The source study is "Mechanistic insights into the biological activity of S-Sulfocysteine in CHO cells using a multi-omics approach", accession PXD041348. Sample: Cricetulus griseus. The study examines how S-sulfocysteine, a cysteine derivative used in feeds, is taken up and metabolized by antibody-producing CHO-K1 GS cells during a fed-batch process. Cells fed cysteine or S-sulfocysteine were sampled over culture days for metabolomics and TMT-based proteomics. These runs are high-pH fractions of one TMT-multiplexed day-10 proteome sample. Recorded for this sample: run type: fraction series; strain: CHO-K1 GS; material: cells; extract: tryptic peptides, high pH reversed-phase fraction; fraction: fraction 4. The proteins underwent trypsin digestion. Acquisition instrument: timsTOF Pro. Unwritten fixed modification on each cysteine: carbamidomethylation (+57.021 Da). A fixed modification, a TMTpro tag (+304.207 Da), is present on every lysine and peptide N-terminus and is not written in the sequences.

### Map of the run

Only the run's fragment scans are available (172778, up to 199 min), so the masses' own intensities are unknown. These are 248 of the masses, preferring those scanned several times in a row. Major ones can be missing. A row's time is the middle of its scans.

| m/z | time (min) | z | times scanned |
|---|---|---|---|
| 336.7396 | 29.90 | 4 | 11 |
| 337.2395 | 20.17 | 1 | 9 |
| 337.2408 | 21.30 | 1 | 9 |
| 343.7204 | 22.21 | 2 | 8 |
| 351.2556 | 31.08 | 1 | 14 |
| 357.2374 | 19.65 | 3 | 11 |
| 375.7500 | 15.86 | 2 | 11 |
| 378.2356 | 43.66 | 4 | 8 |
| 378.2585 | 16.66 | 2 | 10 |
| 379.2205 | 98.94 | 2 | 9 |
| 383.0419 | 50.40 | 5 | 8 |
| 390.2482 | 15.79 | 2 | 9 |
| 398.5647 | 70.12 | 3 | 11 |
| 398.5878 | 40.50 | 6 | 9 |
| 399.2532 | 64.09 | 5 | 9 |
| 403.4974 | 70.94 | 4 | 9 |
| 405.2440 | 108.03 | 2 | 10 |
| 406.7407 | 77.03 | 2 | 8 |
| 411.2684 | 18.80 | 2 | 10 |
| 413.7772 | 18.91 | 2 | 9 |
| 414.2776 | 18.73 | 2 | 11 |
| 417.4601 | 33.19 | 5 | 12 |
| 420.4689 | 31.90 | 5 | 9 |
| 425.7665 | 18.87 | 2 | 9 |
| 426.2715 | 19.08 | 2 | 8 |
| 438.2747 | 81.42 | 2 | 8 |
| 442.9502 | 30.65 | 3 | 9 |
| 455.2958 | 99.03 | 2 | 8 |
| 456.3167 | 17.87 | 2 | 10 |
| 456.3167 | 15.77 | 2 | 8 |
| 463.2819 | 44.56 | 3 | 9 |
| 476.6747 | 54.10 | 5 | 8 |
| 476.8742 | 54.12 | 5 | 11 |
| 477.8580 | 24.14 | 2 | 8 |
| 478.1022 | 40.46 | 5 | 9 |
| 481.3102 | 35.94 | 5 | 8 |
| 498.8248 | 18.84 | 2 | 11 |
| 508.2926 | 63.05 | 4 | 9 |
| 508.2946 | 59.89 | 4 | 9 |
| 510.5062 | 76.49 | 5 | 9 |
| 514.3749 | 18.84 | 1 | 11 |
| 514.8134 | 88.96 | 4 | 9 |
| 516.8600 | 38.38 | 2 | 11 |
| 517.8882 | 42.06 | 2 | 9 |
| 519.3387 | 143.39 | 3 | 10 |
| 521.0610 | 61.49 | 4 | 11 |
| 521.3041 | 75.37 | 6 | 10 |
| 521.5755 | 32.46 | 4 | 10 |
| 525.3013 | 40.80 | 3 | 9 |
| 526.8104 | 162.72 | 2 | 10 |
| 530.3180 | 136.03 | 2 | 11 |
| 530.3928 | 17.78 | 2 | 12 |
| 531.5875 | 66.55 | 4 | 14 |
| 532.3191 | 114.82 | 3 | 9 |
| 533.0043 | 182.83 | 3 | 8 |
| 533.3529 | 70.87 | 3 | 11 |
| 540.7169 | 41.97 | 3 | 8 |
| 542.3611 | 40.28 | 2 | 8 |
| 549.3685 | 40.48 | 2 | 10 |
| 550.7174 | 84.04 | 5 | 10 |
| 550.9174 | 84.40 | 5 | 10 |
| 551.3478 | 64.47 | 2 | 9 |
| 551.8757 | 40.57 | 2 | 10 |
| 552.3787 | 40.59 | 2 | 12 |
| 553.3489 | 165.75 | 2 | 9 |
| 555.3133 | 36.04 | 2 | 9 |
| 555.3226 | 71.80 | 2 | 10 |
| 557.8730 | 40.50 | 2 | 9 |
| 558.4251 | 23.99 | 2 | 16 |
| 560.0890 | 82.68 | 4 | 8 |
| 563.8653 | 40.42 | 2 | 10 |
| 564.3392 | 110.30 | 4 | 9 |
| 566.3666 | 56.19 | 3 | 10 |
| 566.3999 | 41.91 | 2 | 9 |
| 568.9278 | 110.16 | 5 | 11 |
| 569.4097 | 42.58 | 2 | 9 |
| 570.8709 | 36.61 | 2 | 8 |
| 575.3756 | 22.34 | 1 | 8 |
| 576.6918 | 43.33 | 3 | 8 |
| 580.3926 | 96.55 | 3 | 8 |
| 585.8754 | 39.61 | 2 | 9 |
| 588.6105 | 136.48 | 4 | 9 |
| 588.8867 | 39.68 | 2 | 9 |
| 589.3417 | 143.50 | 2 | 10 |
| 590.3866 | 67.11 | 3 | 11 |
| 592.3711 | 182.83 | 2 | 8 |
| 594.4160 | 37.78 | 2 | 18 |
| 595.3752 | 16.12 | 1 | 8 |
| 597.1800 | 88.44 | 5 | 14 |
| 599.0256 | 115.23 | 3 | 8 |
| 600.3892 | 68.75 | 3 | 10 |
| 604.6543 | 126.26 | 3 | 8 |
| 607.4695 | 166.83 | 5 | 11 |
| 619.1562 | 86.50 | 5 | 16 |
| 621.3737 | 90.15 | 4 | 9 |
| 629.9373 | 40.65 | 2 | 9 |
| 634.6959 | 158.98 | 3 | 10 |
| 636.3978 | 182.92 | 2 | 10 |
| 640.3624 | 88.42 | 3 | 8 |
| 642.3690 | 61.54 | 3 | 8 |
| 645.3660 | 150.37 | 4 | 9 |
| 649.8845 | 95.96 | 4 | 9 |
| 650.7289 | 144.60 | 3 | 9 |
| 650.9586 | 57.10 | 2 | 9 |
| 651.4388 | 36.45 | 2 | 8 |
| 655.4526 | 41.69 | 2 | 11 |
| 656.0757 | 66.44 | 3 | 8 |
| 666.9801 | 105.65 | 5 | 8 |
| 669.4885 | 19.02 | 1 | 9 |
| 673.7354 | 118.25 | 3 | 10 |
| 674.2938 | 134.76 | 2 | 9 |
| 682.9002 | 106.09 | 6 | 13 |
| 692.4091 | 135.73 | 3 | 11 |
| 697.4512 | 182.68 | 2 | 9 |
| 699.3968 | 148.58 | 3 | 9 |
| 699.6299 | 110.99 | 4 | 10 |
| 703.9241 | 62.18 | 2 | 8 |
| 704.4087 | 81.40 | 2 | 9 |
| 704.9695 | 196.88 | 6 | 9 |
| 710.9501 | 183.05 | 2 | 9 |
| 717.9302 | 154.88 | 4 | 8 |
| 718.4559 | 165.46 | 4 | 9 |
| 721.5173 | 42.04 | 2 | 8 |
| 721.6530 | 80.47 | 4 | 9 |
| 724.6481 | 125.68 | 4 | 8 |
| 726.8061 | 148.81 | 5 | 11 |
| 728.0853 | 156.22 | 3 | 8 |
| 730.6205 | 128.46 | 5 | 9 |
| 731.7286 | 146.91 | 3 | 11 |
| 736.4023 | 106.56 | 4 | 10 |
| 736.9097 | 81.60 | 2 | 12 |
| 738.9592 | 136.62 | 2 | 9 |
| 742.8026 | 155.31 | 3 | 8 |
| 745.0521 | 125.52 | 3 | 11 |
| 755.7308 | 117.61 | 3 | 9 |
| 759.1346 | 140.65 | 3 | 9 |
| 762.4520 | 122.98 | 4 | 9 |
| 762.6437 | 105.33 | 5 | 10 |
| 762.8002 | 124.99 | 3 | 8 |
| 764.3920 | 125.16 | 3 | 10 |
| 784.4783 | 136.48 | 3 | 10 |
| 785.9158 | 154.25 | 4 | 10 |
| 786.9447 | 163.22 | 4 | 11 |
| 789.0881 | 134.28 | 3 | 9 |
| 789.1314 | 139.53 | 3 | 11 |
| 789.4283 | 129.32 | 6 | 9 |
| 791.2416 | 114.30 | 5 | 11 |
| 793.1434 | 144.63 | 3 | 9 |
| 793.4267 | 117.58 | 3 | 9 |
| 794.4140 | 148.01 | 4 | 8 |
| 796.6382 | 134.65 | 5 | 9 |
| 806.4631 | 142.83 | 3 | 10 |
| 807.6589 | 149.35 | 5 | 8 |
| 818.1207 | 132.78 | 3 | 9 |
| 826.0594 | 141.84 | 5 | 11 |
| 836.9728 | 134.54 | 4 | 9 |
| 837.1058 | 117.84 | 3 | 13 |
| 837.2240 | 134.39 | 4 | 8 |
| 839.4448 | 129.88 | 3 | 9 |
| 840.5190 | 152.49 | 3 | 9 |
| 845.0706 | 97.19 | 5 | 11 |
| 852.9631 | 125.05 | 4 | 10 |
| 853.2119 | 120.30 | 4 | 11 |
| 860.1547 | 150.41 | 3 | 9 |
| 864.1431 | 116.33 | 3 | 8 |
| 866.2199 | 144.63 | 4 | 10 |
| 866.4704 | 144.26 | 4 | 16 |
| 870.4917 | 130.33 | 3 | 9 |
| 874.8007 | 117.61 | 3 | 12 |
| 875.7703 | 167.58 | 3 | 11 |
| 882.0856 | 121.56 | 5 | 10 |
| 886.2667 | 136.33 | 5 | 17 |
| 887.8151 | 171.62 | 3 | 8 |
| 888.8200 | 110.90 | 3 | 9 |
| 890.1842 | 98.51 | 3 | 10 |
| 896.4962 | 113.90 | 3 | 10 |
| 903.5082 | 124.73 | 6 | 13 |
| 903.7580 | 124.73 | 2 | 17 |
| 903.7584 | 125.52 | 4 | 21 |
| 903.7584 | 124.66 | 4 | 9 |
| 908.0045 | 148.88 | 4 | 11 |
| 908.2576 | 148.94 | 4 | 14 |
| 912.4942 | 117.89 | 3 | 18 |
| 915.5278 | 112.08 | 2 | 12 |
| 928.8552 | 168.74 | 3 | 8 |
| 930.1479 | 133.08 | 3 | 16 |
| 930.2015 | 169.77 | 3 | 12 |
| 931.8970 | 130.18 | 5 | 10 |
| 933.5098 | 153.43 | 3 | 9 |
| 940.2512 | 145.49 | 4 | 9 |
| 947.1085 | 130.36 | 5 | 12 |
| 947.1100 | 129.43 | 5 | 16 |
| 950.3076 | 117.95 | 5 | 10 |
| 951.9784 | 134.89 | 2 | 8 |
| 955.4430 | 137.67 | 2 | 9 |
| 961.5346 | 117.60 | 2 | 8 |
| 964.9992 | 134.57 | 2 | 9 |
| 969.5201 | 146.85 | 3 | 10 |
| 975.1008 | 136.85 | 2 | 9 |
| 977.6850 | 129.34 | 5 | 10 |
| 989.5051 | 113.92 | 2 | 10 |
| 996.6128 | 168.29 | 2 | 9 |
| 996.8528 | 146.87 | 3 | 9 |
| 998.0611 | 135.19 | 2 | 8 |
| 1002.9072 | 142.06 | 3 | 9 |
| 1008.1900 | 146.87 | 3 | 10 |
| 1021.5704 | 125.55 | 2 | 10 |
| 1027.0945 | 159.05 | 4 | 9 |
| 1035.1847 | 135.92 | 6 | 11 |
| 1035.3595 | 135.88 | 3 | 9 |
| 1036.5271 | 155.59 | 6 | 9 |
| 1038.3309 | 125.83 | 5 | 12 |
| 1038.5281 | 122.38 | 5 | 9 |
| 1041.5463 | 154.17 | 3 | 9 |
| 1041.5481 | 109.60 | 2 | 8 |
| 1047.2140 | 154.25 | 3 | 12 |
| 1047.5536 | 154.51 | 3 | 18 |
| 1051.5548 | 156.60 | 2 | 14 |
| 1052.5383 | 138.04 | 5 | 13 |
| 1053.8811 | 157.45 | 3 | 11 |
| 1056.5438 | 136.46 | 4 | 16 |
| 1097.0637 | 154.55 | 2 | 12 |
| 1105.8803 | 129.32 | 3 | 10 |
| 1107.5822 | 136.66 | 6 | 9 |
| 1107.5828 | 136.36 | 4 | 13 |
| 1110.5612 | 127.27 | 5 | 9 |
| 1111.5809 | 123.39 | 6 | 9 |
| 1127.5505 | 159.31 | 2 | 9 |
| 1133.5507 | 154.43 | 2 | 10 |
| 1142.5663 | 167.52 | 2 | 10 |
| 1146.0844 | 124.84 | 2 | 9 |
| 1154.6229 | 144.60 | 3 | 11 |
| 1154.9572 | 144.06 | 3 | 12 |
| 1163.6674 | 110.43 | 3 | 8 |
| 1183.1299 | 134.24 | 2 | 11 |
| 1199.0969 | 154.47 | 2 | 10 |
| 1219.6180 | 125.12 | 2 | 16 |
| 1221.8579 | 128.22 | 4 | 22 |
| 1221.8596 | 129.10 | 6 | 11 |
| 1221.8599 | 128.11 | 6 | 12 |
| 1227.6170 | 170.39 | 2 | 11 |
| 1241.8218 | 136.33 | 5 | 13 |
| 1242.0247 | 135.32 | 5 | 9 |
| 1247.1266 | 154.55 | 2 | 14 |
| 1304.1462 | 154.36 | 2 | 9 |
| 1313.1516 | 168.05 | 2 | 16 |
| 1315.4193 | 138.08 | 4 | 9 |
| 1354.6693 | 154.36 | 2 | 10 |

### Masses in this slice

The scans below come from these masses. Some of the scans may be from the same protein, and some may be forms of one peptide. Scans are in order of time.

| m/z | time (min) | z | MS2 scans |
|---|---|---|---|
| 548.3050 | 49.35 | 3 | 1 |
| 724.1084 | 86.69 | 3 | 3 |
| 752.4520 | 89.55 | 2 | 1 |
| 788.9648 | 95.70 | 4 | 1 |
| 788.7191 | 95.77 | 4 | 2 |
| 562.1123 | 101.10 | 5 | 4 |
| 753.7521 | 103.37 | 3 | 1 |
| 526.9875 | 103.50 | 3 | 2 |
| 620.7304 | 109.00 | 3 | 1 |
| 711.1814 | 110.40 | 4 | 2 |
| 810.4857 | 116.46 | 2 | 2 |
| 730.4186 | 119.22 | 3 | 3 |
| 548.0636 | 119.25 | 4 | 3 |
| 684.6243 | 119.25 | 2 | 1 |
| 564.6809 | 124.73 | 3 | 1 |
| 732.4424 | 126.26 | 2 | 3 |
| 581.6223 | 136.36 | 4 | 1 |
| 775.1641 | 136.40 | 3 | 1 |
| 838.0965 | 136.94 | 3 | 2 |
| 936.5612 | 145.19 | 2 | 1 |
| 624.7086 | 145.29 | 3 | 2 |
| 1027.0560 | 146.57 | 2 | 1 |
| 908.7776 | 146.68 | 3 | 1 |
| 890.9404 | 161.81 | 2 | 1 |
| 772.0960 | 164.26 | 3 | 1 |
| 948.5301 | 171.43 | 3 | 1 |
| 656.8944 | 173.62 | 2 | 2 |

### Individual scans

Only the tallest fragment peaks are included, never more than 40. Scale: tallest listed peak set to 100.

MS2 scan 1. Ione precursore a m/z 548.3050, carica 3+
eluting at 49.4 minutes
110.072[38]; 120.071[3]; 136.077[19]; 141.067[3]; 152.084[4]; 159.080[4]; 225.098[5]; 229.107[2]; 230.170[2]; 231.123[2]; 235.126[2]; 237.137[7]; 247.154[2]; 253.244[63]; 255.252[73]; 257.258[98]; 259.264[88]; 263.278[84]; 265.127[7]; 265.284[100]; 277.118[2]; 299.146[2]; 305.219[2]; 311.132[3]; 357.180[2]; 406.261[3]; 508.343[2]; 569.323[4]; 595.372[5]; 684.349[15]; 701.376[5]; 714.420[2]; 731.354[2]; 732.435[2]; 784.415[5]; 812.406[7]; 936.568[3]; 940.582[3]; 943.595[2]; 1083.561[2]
Match: TYDQVHSGK
Posterior probability: 0.90
Peak assignments:
m/z 110.072: imm H
m/z 136.077: imm Y
m/z 406.261: b1
m/z 508.343: y2
m/z 569.323: b2
m/z 595.372: y3
m/z 684.349: b3
m/z 714.420: y4-H2O
m/z 732.435: y4
m/z 784.415: a4
m/z 812.406: b4

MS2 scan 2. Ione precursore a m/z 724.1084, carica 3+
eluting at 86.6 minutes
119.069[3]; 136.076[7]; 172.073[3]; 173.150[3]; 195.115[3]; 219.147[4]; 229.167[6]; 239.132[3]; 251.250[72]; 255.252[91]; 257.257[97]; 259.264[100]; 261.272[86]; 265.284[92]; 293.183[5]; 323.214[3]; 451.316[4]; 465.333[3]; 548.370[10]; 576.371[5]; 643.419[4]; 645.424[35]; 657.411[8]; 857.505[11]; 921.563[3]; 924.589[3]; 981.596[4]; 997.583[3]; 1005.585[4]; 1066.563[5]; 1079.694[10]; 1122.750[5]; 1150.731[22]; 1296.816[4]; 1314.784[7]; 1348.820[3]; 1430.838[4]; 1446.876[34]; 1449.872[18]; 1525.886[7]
Match: KLASAAYPDPPK
Posterior probability: 0.90
Peak assignments:
m/z 136.076: imm Y
m/z 323.214: y3^2
m/z 451.316: y1
m/z 548.370: y2
m/z 645.424: y3
m/z 657.411: b7^2
m/z 857.505: y5
m/z 1079.694: b5
m/z 1122.750: a6
m/z 1150.731: b6
m/z 1525.886: b9

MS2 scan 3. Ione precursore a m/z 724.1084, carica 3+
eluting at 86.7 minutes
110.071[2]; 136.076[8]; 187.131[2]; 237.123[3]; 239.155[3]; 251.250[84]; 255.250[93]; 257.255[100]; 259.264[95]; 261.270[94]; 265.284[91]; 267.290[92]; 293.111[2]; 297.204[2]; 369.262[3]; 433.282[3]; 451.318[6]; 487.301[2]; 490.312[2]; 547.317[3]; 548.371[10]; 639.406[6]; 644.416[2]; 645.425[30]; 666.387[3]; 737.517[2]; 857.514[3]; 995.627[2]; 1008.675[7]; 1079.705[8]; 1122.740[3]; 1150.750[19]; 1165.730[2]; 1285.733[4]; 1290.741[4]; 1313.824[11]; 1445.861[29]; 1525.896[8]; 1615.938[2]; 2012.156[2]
Same precursor as scan 2 and at about the same time. Recurring here: that scan's b5, b6, b9, y1, y2, y3 and y5.
Match: KLASAAYPDPPK
Posterior probability: 0.90
Peak assignments:
m/z 136.076: imm Y
m/z 369.262: b1^2
m/z 451.318: y1
m/z 548.371: y2
m/z 645.425: y3
m/z 737.517: b1
m/z 857.514: y5
m/z 1008.675: b4
m/z 1079.705: b5
m/z 1150.750: b6
m/z 1313.824: b7
m/z 1525.896: b9

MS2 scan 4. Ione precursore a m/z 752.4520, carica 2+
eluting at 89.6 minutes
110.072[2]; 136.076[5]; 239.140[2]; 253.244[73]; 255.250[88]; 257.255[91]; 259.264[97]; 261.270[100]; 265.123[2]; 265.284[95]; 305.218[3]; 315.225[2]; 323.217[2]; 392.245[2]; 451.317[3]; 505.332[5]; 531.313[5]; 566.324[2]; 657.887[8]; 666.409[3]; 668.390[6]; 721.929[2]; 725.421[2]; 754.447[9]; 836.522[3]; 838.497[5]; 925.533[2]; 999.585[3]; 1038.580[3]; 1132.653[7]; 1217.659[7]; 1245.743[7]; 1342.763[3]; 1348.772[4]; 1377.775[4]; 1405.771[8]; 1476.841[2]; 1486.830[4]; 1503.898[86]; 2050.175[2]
Match: SLYGISQK
Posterior probability: 0.90
Peak assignments:
m/z 136.076: imm Y
m/z 392.245: b1
m/z 451.317: y1
m/z 505.332: b2
m/z 666.409: y3
m/z 668.390: b3
m/z 725.421: b4
m/z 836.522: y5
m/z 838.497: b5
m/z 925.533: b6
m/z 999.585: y6
m/z 1503.898: precursor

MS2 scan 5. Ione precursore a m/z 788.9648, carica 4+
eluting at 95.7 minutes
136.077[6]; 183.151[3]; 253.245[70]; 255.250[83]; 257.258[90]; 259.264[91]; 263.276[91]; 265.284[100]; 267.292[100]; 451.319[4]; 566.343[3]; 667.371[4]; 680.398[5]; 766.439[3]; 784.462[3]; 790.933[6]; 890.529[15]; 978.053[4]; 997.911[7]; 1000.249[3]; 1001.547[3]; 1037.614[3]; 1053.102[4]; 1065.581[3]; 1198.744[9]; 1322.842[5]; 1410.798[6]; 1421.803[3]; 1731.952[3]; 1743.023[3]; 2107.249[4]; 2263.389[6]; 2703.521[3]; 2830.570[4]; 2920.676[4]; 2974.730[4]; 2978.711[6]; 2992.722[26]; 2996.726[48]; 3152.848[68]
Match: YAQVKPDGTYVKPLNDK
Posterior probability: 0.90
Peak assignments:
m/z 136.077: imm Y
m/z 451.319: y1
m/z 566.343: y2
m/z 667.371: b3
m/z 680.398: y3
m/z 766.439: b4
m/z 784.462: precursor-H2O^4
m/z 890.529: y5
m/z 978.053: y12^2
m/z 1198.744: b5
m/z 1322.842: y6
m/z 1410.798: b7
m/z 1731.952: b10
m/z 1743.023: y10
m/z 3152.848: precursor

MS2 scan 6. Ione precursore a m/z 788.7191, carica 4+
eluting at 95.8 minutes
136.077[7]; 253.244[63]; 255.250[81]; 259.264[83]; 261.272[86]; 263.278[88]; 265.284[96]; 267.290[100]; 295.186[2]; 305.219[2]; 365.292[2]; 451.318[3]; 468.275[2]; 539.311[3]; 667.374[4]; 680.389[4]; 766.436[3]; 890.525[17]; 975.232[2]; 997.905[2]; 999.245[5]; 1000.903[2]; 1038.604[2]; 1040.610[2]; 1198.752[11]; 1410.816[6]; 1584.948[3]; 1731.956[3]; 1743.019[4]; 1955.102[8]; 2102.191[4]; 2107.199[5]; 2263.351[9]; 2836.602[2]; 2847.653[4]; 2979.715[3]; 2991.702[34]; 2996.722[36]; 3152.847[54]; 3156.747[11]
Match: YAQVKPDGTYVKPLNNK
Posterior probability: 0.90
Peak assignments:
m/z 136.077: imm Y
m/z 451.318: y1
m/z 468.275: b1
m/z 539.311: b2
m/z 667.374: b3
m/z 766.436: b4
m/z 1198.752: b5
m/z 1410.816: b7
m/z 1731.956: b10
m/z 2263.351: b12

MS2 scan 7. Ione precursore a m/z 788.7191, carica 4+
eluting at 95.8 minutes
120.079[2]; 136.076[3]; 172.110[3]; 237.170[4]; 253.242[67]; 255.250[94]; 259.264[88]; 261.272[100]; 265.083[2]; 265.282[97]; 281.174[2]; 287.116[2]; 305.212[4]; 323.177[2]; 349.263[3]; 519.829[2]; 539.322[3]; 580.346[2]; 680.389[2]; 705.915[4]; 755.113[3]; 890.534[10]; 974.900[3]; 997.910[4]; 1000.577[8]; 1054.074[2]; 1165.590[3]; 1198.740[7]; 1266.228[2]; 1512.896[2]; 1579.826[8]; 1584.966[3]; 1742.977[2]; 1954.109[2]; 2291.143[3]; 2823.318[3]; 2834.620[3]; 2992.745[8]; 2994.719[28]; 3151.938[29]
Match: YAQVKPDGTYVKPLNNK
Posterior probability: 0.90
Peak assignments:
m/z 136.076: imm Y
m/z 305.212: tag ion
m/z 539.322: b2
m/z 705.915: b7^2
m/z 755.113: b12^3
m/z 1198.740: b5
m/z 1954.109: y12

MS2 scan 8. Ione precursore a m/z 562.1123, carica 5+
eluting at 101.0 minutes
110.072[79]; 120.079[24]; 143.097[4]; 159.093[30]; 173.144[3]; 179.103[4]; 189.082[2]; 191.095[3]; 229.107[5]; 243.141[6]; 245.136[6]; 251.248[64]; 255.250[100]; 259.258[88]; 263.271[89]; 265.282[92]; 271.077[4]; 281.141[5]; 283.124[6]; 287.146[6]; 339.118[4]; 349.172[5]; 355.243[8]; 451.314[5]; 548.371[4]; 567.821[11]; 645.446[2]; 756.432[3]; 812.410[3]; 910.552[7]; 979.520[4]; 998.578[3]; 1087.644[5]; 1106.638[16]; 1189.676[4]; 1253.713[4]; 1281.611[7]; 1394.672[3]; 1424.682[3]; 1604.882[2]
Match: unknown

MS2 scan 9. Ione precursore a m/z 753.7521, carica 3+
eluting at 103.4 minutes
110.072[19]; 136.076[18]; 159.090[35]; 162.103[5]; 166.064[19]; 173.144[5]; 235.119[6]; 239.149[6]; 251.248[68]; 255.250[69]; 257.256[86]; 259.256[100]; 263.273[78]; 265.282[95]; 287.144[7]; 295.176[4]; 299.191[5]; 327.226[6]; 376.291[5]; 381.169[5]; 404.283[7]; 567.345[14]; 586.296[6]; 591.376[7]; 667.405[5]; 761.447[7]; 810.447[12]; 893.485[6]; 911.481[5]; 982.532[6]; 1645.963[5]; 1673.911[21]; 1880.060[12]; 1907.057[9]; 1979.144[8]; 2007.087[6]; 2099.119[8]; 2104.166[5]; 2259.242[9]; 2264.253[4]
Match: VYWGTATTGKPHVAY
Posterior probability: 0.90
Peak assignments:
m/z 110.072: imm H
m/z 136.076: imm Y
m/z 159.090: imm W
m/z 376.291: a1
m/z 404.283: b1
m/z 567.345: b2
m/z 586.296: y5
m/z 810.447: b4
m/z 893.485: b5-H2O
m/z 982.532: b6
m/z 2259.242: precursor

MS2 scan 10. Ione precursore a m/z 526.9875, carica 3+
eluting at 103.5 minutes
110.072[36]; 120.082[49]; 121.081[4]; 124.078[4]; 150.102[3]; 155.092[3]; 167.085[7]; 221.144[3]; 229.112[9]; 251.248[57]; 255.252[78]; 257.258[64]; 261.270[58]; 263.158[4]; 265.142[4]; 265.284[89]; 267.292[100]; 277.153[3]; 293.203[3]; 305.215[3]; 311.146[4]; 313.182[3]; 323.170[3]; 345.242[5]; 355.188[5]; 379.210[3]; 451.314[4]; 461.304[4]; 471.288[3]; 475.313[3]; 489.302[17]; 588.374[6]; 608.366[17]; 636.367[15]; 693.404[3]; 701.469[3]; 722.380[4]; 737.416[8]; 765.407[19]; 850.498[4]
Match: PSFELLHK
Posterior probability: 0.75
Other candidates: other [0.25]
Peak assignments:
m/z 110.072: imm H
m/z 120.082: imm F
m/z 305.215: tag ion
m/z 451.314: y1
m/z 461.304: a2
m/z 471.288: b2-H2O
m/z 489.302: b2
m/z 588.374: y2
m/z 608.366: a3
m/z 636.367: b3
m/z 701.469: y3
m/z 737.416: a4
m/z 765.407: b4

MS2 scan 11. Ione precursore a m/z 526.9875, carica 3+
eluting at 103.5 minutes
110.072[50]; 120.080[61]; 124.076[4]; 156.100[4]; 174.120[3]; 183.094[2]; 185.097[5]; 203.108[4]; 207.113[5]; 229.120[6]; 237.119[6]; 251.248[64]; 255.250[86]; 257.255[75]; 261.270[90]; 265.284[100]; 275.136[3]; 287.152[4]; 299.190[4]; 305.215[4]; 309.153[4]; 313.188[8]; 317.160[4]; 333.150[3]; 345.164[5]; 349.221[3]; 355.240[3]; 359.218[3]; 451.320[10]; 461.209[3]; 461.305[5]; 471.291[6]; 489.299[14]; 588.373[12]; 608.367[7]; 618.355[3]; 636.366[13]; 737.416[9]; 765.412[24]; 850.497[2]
Match: PSFELLHK
Posterior probability: 0.70
Other candidates: other [0.30]
Peak assignments:
m/z 110.072: imm H
m/z 120.080: imm F
m/z 305.215: tag ion
m/z 451.320: y1
m/z 461.305: a2
m/z 471.291: b2-H2O
m/z 489.299: b2
m/z 588.373: y2
m/z 608.367: a3
m/z 618.355: b3-H2O
m/z 636.366: b3
m/z 737.416: a4
m/z 765.412: b4

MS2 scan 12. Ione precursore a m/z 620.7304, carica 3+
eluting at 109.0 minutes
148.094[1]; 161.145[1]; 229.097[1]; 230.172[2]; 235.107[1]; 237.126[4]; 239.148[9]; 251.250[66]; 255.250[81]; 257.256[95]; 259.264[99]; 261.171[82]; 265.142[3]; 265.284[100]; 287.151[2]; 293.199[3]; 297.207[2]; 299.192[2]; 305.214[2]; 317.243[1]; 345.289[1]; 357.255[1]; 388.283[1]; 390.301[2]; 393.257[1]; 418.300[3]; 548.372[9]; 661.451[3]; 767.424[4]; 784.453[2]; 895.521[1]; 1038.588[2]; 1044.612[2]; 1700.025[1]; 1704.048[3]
Match: LFSDKLPK
Posterior probability: 0.90
Peak assignments:
m/z 305.214: tag ion
m/z 390.301: a1
m/z 418.300: b1
m/z 548.372: y2
m/z 661.451: y3
m/z 767.424: b4

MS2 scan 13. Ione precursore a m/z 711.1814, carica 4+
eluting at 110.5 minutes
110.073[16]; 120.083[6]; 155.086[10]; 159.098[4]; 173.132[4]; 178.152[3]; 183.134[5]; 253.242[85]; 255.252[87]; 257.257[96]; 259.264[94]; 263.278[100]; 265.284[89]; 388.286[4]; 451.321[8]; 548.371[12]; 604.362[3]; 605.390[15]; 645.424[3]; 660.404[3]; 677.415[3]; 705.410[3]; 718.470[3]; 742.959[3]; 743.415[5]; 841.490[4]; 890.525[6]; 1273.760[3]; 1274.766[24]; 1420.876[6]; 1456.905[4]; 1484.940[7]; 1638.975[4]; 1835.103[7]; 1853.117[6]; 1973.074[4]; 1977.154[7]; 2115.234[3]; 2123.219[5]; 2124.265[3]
Match: EIGTHKPLPGITVGDIGPK
Posterior probability: 0.99
Peak assignments:
m/z 110.073: imm H
m/z 451.321: y1
m/z 548.371: y2
m/z 604.362: b3
m/z 605.390: y3
m/z 677.415: b7-H2O^2
m/z 705.410: b4
m/z 718.470: y4
m/z 742.959: b8^2
m/z 890.525: y6
m/z 1274.766: b6
m/z 1638.975: b10
m/z 1835.103: b12-H2O
m/z 1853.117: b12
m/z 2124.265: b15

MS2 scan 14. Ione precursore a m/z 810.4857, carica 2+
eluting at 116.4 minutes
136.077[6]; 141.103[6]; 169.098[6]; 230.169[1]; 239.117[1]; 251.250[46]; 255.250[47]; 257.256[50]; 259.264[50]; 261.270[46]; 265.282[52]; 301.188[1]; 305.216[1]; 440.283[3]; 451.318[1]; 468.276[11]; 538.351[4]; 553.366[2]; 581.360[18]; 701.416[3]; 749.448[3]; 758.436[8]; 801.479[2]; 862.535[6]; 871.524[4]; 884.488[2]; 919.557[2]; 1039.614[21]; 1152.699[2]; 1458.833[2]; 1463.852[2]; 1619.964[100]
Match: YLPALGYSK
Posterior probability: 0.99
Peak assignments:
m/z 136.077: imm Y
m/z 305.216: tag ion
m/z 440.283: a1
m/z 451.318: y1
m/z 468.276: b1
m/z 538.351: y2
m/z 553.366: a2
m/z 581.360: b2
m/z 701.416: y3
m/z 749.448: b4
m/z 758.436: y4
m/z 801.479: precursor-H2O^2
m/z 862.535: b5
m/z 871.524: y5
m/z 919.557: b6
m/z 1039.614: y7
m/z 1152.699: y8
m/z 1619.964: precursor

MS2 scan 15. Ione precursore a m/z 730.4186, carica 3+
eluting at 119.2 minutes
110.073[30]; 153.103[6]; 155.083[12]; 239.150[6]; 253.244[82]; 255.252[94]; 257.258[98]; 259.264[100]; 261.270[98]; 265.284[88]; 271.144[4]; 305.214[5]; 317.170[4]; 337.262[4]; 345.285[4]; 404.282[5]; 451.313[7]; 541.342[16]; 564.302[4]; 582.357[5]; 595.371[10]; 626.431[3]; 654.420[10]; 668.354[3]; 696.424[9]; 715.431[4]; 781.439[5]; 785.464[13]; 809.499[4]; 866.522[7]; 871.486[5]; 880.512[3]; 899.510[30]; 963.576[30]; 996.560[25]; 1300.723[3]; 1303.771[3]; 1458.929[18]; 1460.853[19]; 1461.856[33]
Match: VHLMNPMVPGLTGSK
Posterior probability: 0.99
Peak assignments:
m/z 110.073: imm H
m/z 305.214: tag ion
m/z 404.282: b1
m/z 451.313: y1
m/z 541.342: b2
m/z 564.302: b7^2
m/z 595.371: y3
m/z 626.431: a3
m/z 654.420: b3
m/z 696.424: y4
m/z 785.464: b4
m/z 809.499: y5
m/z 866.522: y6
m/z 899.510: b5
m/z 963.576: y7
m/z 996.560: b6

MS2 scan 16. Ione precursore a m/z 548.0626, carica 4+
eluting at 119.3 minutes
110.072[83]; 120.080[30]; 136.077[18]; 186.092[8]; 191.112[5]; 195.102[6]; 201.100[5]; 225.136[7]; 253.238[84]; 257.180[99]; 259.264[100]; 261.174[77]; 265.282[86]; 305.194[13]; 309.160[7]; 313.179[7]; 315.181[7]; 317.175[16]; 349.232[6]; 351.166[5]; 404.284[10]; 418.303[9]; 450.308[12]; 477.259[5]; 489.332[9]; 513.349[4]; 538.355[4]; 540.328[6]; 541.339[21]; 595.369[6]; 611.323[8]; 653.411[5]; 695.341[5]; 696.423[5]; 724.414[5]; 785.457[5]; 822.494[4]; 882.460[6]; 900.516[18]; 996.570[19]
Same neutral mass as scan 15, at another charge and at about the same time. Shared peaks include scan 15's b1, b2, b4, b6, y3 and y4.
Match: VHLMNPMVPGLTGSK
Posterior probability: 0.99
Peak assignments:
m/z 110.072: imm H
m/z 404.284: b1
m/z 513.349: a2
m/z 538.355: y2
m/z 541.339: b2
m/z 595.369: y3
m/z 696.423: y4
m/z 785.457: b4
m/z 996.570: b6

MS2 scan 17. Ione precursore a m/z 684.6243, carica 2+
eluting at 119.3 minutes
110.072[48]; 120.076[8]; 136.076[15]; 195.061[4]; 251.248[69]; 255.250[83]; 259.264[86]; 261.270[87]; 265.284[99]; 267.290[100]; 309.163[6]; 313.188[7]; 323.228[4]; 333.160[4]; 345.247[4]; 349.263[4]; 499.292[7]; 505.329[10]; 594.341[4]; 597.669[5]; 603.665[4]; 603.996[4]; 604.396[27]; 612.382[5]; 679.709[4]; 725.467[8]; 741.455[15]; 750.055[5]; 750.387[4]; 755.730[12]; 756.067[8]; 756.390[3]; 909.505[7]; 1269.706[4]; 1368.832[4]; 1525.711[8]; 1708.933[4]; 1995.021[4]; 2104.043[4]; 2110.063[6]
Match: no reliable match

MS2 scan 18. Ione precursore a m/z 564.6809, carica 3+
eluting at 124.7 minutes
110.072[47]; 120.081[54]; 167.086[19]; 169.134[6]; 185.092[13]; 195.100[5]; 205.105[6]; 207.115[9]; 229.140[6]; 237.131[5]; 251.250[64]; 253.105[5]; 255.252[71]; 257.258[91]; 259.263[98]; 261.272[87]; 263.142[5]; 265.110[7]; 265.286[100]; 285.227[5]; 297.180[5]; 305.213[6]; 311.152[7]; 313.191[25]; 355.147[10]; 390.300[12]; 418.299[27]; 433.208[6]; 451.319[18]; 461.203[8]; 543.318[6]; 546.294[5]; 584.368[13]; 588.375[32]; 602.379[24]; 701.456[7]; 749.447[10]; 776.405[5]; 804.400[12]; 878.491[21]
Match: LPSFELLHK
Posterior probability: 0.99
Peak assignments:
m/z 110.072: imm H
m/z 120.081: imm F
m/z 305.213: tag ion
m/z 390.300: a1
m/z 418.299: b1
m/z 451.319: y1
m/z 461.203: int. PSFE
m/z 584.368: b3-H2O
m/z 588.375: y2
m/z 602.379: b3
m/z 701.456: y3
m/z 749.447: b4
m/z 878.491: b5

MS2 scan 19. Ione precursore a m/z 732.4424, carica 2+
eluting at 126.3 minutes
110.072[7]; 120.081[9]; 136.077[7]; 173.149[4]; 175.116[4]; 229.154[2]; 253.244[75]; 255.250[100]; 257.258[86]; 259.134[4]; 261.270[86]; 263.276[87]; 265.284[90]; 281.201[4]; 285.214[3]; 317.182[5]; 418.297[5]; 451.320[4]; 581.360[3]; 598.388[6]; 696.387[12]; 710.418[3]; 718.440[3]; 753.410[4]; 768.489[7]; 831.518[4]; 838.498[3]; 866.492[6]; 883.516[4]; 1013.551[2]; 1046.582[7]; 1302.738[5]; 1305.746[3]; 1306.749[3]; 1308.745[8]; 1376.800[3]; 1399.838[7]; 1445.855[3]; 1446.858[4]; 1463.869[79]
Match: LYDGLFK
Posterior probability: 0.90
Peak assignments:
m/z 120.081: imm F
m/z 136.077: imm Y
m/z 418.297: b1
m/z 451.320: y1
m/z 581.360: b2
m/z 598.388: y2
m/z 696.387: b3
m/z 753.410: b4
m/z 768.489: y4
m/z 838.498: a5
m/z 866.492: b5
m/z 883.516: y5
m/z 1013.551: b6
m/z 1046.582: y6
m/z 1463.869: precursor

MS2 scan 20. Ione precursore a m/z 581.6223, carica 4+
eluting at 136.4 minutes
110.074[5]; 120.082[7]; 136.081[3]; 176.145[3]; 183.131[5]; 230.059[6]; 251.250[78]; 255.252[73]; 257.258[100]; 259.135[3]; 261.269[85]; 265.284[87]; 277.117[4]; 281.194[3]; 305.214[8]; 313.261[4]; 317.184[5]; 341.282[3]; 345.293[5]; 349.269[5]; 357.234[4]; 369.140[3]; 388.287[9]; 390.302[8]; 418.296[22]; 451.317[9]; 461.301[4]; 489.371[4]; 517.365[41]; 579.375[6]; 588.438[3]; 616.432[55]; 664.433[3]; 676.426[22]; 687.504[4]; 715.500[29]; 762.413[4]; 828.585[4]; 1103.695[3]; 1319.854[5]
Match: LVVVLCNLKPQK
Posterior probability: 0.99
Peak assignments:
m/z 305.214: tag ion
m/z 390.302: a1
m/z 418.296: b1
m/z 451.317: y1
m/z 489.371: a2
m/z 517.365: b2
m/z 579.375: y2
m/z 588.438: a3
m/z 616.432: b3
m/z 676.426: y3
m/z 687.504: a4
m/z 715.500: b4
m/z 828.585: b5

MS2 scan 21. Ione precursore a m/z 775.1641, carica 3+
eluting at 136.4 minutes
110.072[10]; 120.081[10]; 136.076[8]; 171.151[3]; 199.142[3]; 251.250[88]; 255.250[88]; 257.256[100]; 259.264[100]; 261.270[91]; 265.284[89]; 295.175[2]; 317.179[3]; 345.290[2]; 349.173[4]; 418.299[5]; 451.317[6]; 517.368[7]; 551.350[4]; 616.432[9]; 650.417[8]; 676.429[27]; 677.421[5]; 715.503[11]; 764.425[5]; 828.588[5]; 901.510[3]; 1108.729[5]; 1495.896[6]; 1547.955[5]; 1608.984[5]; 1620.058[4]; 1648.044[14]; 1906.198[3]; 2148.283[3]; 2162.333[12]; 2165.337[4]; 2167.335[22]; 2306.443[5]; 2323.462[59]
Same neutral mass as scan 20, in a different charge state and at about the same time. The peaks in common include that scan's b1, b2, b3, b4, b5, y1 and y3.
Match: LVVVLCNLKPQK
Posterior probability: 0.90
Peak assignments:
m/z 418.299: b1
m/z 451.317: y1
m/z 517.368: b2
m/z 616.432: b3
m/z 676.429: y3
m/z 715.503: b4
m/z 828.588: b5
m/z 1108.729: y4
m/z 1495.896: y7
m/z 1608.984: y8
m/z 1620.058: a9
m/z 1648.044: b9
m/z 1906.198: y11
m/z 2323.462: precursor

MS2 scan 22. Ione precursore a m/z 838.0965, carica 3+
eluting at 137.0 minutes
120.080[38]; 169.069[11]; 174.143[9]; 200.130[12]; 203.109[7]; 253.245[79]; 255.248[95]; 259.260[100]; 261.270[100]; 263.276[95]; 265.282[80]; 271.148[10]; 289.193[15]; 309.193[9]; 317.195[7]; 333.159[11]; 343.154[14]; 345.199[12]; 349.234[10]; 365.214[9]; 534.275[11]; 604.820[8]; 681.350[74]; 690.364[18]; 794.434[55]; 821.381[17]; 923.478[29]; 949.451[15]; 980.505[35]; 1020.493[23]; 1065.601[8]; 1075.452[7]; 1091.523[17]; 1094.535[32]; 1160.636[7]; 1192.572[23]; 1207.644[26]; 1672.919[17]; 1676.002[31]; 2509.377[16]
Match: GGDFLEGNIITAAQMSQVNSR
Posterior probability: 0.99
Peak assignments:
m/z 120.080: imm F
m/z 534.275: b3
m/z 681.350: b4
m/z 690.364: y6
m/z 794.434: b5
m/z 821.381: y7
m/z 923.478: b6
m/z 949.451: y8
m/z 980.505: b7
m/z 1020.493: y9
m/z 1091.523: y10
m/z 1094.535: b8
m/z 1192.572: y11
m/z 1207.644: b9

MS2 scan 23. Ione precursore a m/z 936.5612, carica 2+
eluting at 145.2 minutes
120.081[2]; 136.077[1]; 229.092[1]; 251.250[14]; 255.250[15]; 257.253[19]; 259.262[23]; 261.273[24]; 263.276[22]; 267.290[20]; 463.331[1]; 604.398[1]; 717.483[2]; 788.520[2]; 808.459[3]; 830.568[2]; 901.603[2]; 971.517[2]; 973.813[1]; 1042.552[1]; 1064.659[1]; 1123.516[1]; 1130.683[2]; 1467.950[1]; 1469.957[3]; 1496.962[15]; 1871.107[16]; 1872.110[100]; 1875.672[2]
Match: SVLLLAYKPME
Posterior probability: 0.90
Peak assignments:
m/z 136.077: imm Y
m/z 604.398: b3
m/z 717.483: b4
m/z 788.520: b9-H2O^2
m/z 808.459: y4
m/z 830.568: b5
m/z 901.603: b6
m/z 971.517: y5
m/z 1042.552: y6
m/z 1064.659: b7
m/z 1496.962: b8
m/z 1872.110: precursor

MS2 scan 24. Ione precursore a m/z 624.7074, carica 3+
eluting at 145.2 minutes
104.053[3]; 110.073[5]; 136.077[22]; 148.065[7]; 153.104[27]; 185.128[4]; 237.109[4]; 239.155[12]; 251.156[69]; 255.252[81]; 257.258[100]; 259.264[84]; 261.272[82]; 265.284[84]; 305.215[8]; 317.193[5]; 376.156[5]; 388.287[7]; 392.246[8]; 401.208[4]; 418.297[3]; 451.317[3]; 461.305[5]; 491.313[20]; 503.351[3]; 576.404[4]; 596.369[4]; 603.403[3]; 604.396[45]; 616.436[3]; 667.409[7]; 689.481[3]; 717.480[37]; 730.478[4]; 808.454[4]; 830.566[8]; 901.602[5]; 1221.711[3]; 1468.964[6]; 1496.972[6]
The same neutral mass as scan 23, in a different charge state and at about the same time. Recurring here: scan 23's b3, b4, b5, b6, b8 and y4.
Match: SVLLLAYKPME
Posterior probability: 0.99
Peak assignments:
m/z 104.053: imm M
m/z 136.077: imm Y
m/z 305.215: tag ion
m/z 376.156: y3
m/z 392.246: b1
m/z 491.313: b2
m/z 576.404: a3
m/z 604.396: b3
m/z 667.409: int. AYK
m/z 717.480: b4
m/z 808.454: y4
m/z 830.566: b5
m/z 901.602: b6
m/z 1468.964: a8
m/z 1496.972: b8

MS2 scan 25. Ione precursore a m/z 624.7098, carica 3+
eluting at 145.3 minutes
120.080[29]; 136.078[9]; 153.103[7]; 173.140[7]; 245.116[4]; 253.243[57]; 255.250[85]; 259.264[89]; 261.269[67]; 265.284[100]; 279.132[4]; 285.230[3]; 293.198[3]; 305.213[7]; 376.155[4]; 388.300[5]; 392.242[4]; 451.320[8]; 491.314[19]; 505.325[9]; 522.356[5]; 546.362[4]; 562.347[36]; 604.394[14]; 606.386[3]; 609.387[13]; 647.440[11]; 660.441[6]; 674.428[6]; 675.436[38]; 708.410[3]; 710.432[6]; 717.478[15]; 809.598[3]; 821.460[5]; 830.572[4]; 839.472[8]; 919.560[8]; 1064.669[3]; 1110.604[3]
Same neutral mass as scan 23, at another charge and at about the same time. The peaks in common include that scan's b3, b4, b5 and b7.
Match: SVLLLAYKPME
Posterior probability: 0.80
Other candidates: other [0.20]
Peak assignments:
m/z 136.078: imm Y
m/z 305.213: tag ion
m/z 376.155: y3
m/z 392.242: b1
m/z 491.314: b2
m/z 604.394: b3
m/z 717.478: b4
m/z 830.572: b5
m/z 1064.669: b7

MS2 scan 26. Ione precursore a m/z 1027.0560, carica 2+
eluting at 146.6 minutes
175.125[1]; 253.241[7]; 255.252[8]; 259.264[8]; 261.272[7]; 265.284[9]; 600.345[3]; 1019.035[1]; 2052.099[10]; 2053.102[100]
Match: LVGGMVSYLNDLPSQR
Posterior probability: 0.60
Other candidates: other [0.40]
Peak assignments:
m/z 600.345: y5
m/z 2053.102: precursor

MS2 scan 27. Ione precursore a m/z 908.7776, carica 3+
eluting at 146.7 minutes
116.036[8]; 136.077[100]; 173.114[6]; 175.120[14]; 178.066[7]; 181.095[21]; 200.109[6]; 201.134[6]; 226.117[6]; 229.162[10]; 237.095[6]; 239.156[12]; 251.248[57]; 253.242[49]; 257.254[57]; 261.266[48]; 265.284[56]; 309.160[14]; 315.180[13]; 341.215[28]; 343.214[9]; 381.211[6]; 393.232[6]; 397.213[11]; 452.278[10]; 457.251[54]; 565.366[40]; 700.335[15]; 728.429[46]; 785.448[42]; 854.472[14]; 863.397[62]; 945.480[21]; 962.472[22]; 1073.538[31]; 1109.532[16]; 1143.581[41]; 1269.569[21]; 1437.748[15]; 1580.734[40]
Match: FLYGCQAPTICFVYQDPQGR
Posterior probability: 0.99
Peak assignments:
m/z 136.077: imm Y
m/z 175.120: y1
m/z 226.117: int. PQ
m/z 452.278: b1
m/z 457.251: y4
m/z 565.366: b2
m/z 700.335: y6
m/z 728.429: b3
m/z 785.448: b4
m/z 863.397: y7
m/z 945.480: b5
m/z 962.472: y8
m/z 1073.538: b6
m/z 1109.532: y9
m/z 1269.569: y10
m/z 1437.748: b10-H2O
m/z 1580.734: y13

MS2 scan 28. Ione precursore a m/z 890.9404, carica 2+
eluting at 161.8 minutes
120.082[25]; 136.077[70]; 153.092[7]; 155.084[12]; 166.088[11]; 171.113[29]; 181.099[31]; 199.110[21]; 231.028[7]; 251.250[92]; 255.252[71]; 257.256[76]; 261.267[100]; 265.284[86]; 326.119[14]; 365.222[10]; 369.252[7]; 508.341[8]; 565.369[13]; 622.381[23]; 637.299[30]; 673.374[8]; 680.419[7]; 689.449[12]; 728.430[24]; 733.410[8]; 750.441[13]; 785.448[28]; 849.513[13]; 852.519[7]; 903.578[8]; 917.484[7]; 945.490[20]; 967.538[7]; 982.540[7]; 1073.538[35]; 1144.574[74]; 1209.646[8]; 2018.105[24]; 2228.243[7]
Compared with scan 27, the neutral mass is about 943.44 Da lighter. Recurring here: that scan's b2, b3, b4, b5 and b6. Moved by the same mass: scan 27's y9 to 166.088 (y1 here), y10 to 326.119 (y2 here), y13 to 637.299 (y5 here).
Match: FLYGCQAPTICF
Posterior probability: 0.99
Peak assignments:
m/z 120.082: imm F
m/z 136.077: imm Y
m/z 166.088: y1
m/z 326.119: y2
m/z 565.369: b2
m/z 637.299: y5
m/z 728.430: b3
m/z 785.448: b4
m/z 917.484: a5
m/z 945.490: b5
m/z 1073.538: b6
m/z 1144.574: b7

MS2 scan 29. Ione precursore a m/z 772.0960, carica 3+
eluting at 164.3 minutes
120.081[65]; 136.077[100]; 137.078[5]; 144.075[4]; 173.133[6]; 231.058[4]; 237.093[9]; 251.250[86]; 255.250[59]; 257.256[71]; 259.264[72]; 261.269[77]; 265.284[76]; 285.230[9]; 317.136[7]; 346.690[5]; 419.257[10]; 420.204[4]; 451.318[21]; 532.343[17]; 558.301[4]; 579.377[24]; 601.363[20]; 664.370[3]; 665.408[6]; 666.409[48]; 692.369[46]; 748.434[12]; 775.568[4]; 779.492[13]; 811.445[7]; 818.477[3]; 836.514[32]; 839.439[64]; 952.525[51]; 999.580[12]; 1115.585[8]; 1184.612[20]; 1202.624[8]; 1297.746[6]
Against scan 4, the neutral mass is about 810.38 Da heavier. The peaks in common include that scan's y1, y3, y5 and y6. Moved by the same mass: that scan's b1 to 1202.624 (b7 here).
Match: NLCFLYSLYGISQK
Posterior probability: 0.99
Peak assignments:
m/z 120.081: imm F
m/z 136.077: imm Y
m/z 419.257: b1
m/z 451.318: y1
m/z 532.343: b2
m/z 579.377: y2
m/z 664.370: a3
m/z 666.409: y3
m/z 692.369: b3
m/z 779.492: y4
m/z 811.445: a4
m/z 836.514: y5
m/z 839.439: b4
m/z 952.525: b5
m/z 999.580: y6
m/z 1115.585: b6
m/z 1184.612: b7-H2O
m/z 1202.624: b7

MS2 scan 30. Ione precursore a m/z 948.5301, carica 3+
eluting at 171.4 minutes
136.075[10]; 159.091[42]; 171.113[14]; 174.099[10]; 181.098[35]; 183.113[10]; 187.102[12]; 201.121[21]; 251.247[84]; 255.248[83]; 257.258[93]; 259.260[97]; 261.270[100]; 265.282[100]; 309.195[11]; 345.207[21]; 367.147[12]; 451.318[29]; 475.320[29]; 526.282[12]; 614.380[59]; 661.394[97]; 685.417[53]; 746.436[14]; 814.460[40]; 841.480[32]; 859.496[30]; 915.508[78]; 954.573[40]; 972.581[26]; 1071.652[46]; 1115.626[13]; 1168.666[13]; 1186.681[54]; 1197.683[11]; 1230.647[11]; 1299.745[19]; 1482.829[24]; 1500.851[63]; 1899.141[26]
Match: AVWPTLVDINSLDSLTEAYK
Posterior probability: 0.99
Peak assignments:
m/z 136.075: imm Y
m/z 159.091: imm W
m/z 183.113: int. SL-H2O
m/z 201.121: int. SL
m/z 451.318: y1
m/z 475.320: b2
m/z 526.282: int. PTLVD
m/z 614.380: y2
m/z 661.394: b3
m/z 685.417: y3
m/z 814.460: y4
m/z 841.480: b5-H2O
m/z 859.496: b5
m/z 915.508: y5
m/z 954.573: b6-H2O
m/z 972.581: b6
m/z 1071.652: b7
m/z 1115.626: y7
m/z 1168.666: b8-H2O
m/z 1186.681: b8
m/z 1230.647: y8
m/z 1299.745: b9
m/z 1482.829: b11-H2O

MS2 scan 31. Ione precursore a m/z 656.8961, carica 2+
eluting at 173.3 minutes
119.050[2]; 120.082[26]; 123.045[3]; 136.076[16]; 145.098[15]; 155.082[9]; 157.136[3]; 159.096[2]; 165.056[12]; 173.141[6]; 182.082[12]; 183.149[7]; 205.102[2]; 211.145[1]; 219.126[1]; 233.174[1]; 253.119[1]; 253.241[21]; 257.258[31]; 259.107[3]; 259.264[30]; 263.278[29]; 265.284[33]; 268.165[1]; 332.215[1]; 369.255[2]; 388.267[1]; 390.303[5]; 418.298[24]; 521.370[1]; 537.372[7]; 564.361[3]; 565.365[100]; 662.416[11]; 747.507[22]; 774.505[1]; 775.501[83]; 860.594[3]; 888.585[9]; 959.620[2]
Match: LFPLLATAY
Posterior probability: 0.99
Peak assignments:
m/z 120.082: imm F
m/z 136.076: imm Y
m/z 182.082: y1
m/z 183.149: int. PL-CO
m/z 211.145: int. PL
m/z 253.119: y2
m/z 390.303: a1
m/z 418.298: b1
m/z 537.372: a2
m/z 565.365: b2
m/z 662.416: b3
m/z 747.507: a4
m/z 775.501: b4
m/z 860.594: a5
m/z 888.585: b5
m/z 959.620: b6

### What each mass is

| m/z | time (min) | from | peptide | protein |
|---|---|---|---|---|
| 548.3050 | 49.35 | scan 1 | TYDQVHSGK | Acox1 |
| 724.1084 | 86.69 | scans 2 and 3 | KLASAAYPDPPK | Yars1 |
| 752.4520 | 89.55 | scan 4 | SLYGISQK | Acox1 |
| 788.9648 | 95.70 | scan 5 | YAQVKPDGTYVKPLNDK | Acox1 |
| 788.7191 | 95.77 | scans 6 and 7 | YAQVKPDGTYVKPLNNK | a variant or close relative of Acox1 |
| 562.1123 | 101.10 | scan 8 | not assigned | - |
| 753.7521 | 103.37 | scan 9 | VYWGTATTGKPHVAY | Yars1 |
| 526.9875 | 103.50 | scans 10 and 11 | PSFELLHK (uncertain) | Ddb1, if the peptide is right |
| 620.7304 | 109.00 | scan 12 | LFSDKLPK | Acox1 |
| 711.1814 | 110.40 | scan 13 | EIGTHKPLPGITVGDIGPK | Acox1 |
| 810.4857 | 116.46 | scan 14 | YLPALGYSK | Yars1 |
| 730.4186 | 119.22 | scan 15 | VHLMNPMVPGLTGSK | Yars1 |
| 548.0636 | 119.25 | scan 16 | VHLMNPMVPGLTGSK | Yars1 |
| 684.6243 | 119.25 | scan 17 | not assigned | - |
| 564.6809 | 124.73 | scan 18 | LPSFELLHK | Ddb1 |
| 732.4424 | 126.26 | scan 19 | LYDGLFK | Ddb1 |
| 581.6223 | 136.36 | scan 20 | LVVVLCNLKPQK | Yars1 |
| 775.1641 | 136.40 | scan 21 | LVVVLCNLKPQK | Yars1 |
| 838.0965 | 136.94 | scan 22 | GGDFLEGNIITAAQMSQVNSR | Acox1 |
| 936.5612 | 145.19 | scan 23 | SVLLLAYKPME | Ddb1 |
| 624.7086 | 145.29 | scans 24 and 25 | SVLLLAYKPME | Ddb1 |
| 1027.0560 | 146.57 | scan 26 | LVGGMVSYLNDLPSQR (uncertain) | Acox1, if the peptide is right |
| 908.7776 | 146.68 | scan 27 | FLYGCQAPTICFVYQDPQGR | Ddb1 |
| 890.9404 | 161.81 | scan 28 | FLYGCQAPTICF | Ddb1 |
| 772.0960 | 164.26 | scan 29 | NLCFLYSLYGISQK | Acox1 |
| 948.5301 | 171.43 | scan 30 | AVWPTLVDINSLDSLTEAYK | Acox1 |
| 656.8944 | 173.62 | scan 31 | LFPLLATAY | Acox1 |

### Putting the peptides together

- Scans 1, 4, 5, 6, 7, 12, 13, 22, 29, 30 and 31: 10 peptides of Acyl-coenzyme A oxidase (Acox1, A0A8C2MAW5) or of its close relatives. Scan 26 may belong here too.
- Scans 2, 3, 9, 14, 15, 16, 20 and 21: 5 peptides of Tyrosine--tRNA ligase (Yars1, A0A8C2LU27). These scans cover residues 74-88, 234-242, 244-258, 371-382 and 455-466 of its 564 residues.
- Scans 18, 19, 23, 24, 27 and 28: 5 peptides of DNA damage-binding protein 1 (Ddb1, G3II69). These scans cover residues 135-141, 169-188, 571-579 and 929-939 of its 1140 residues. Scans 10, 11 and 25 may belong here too.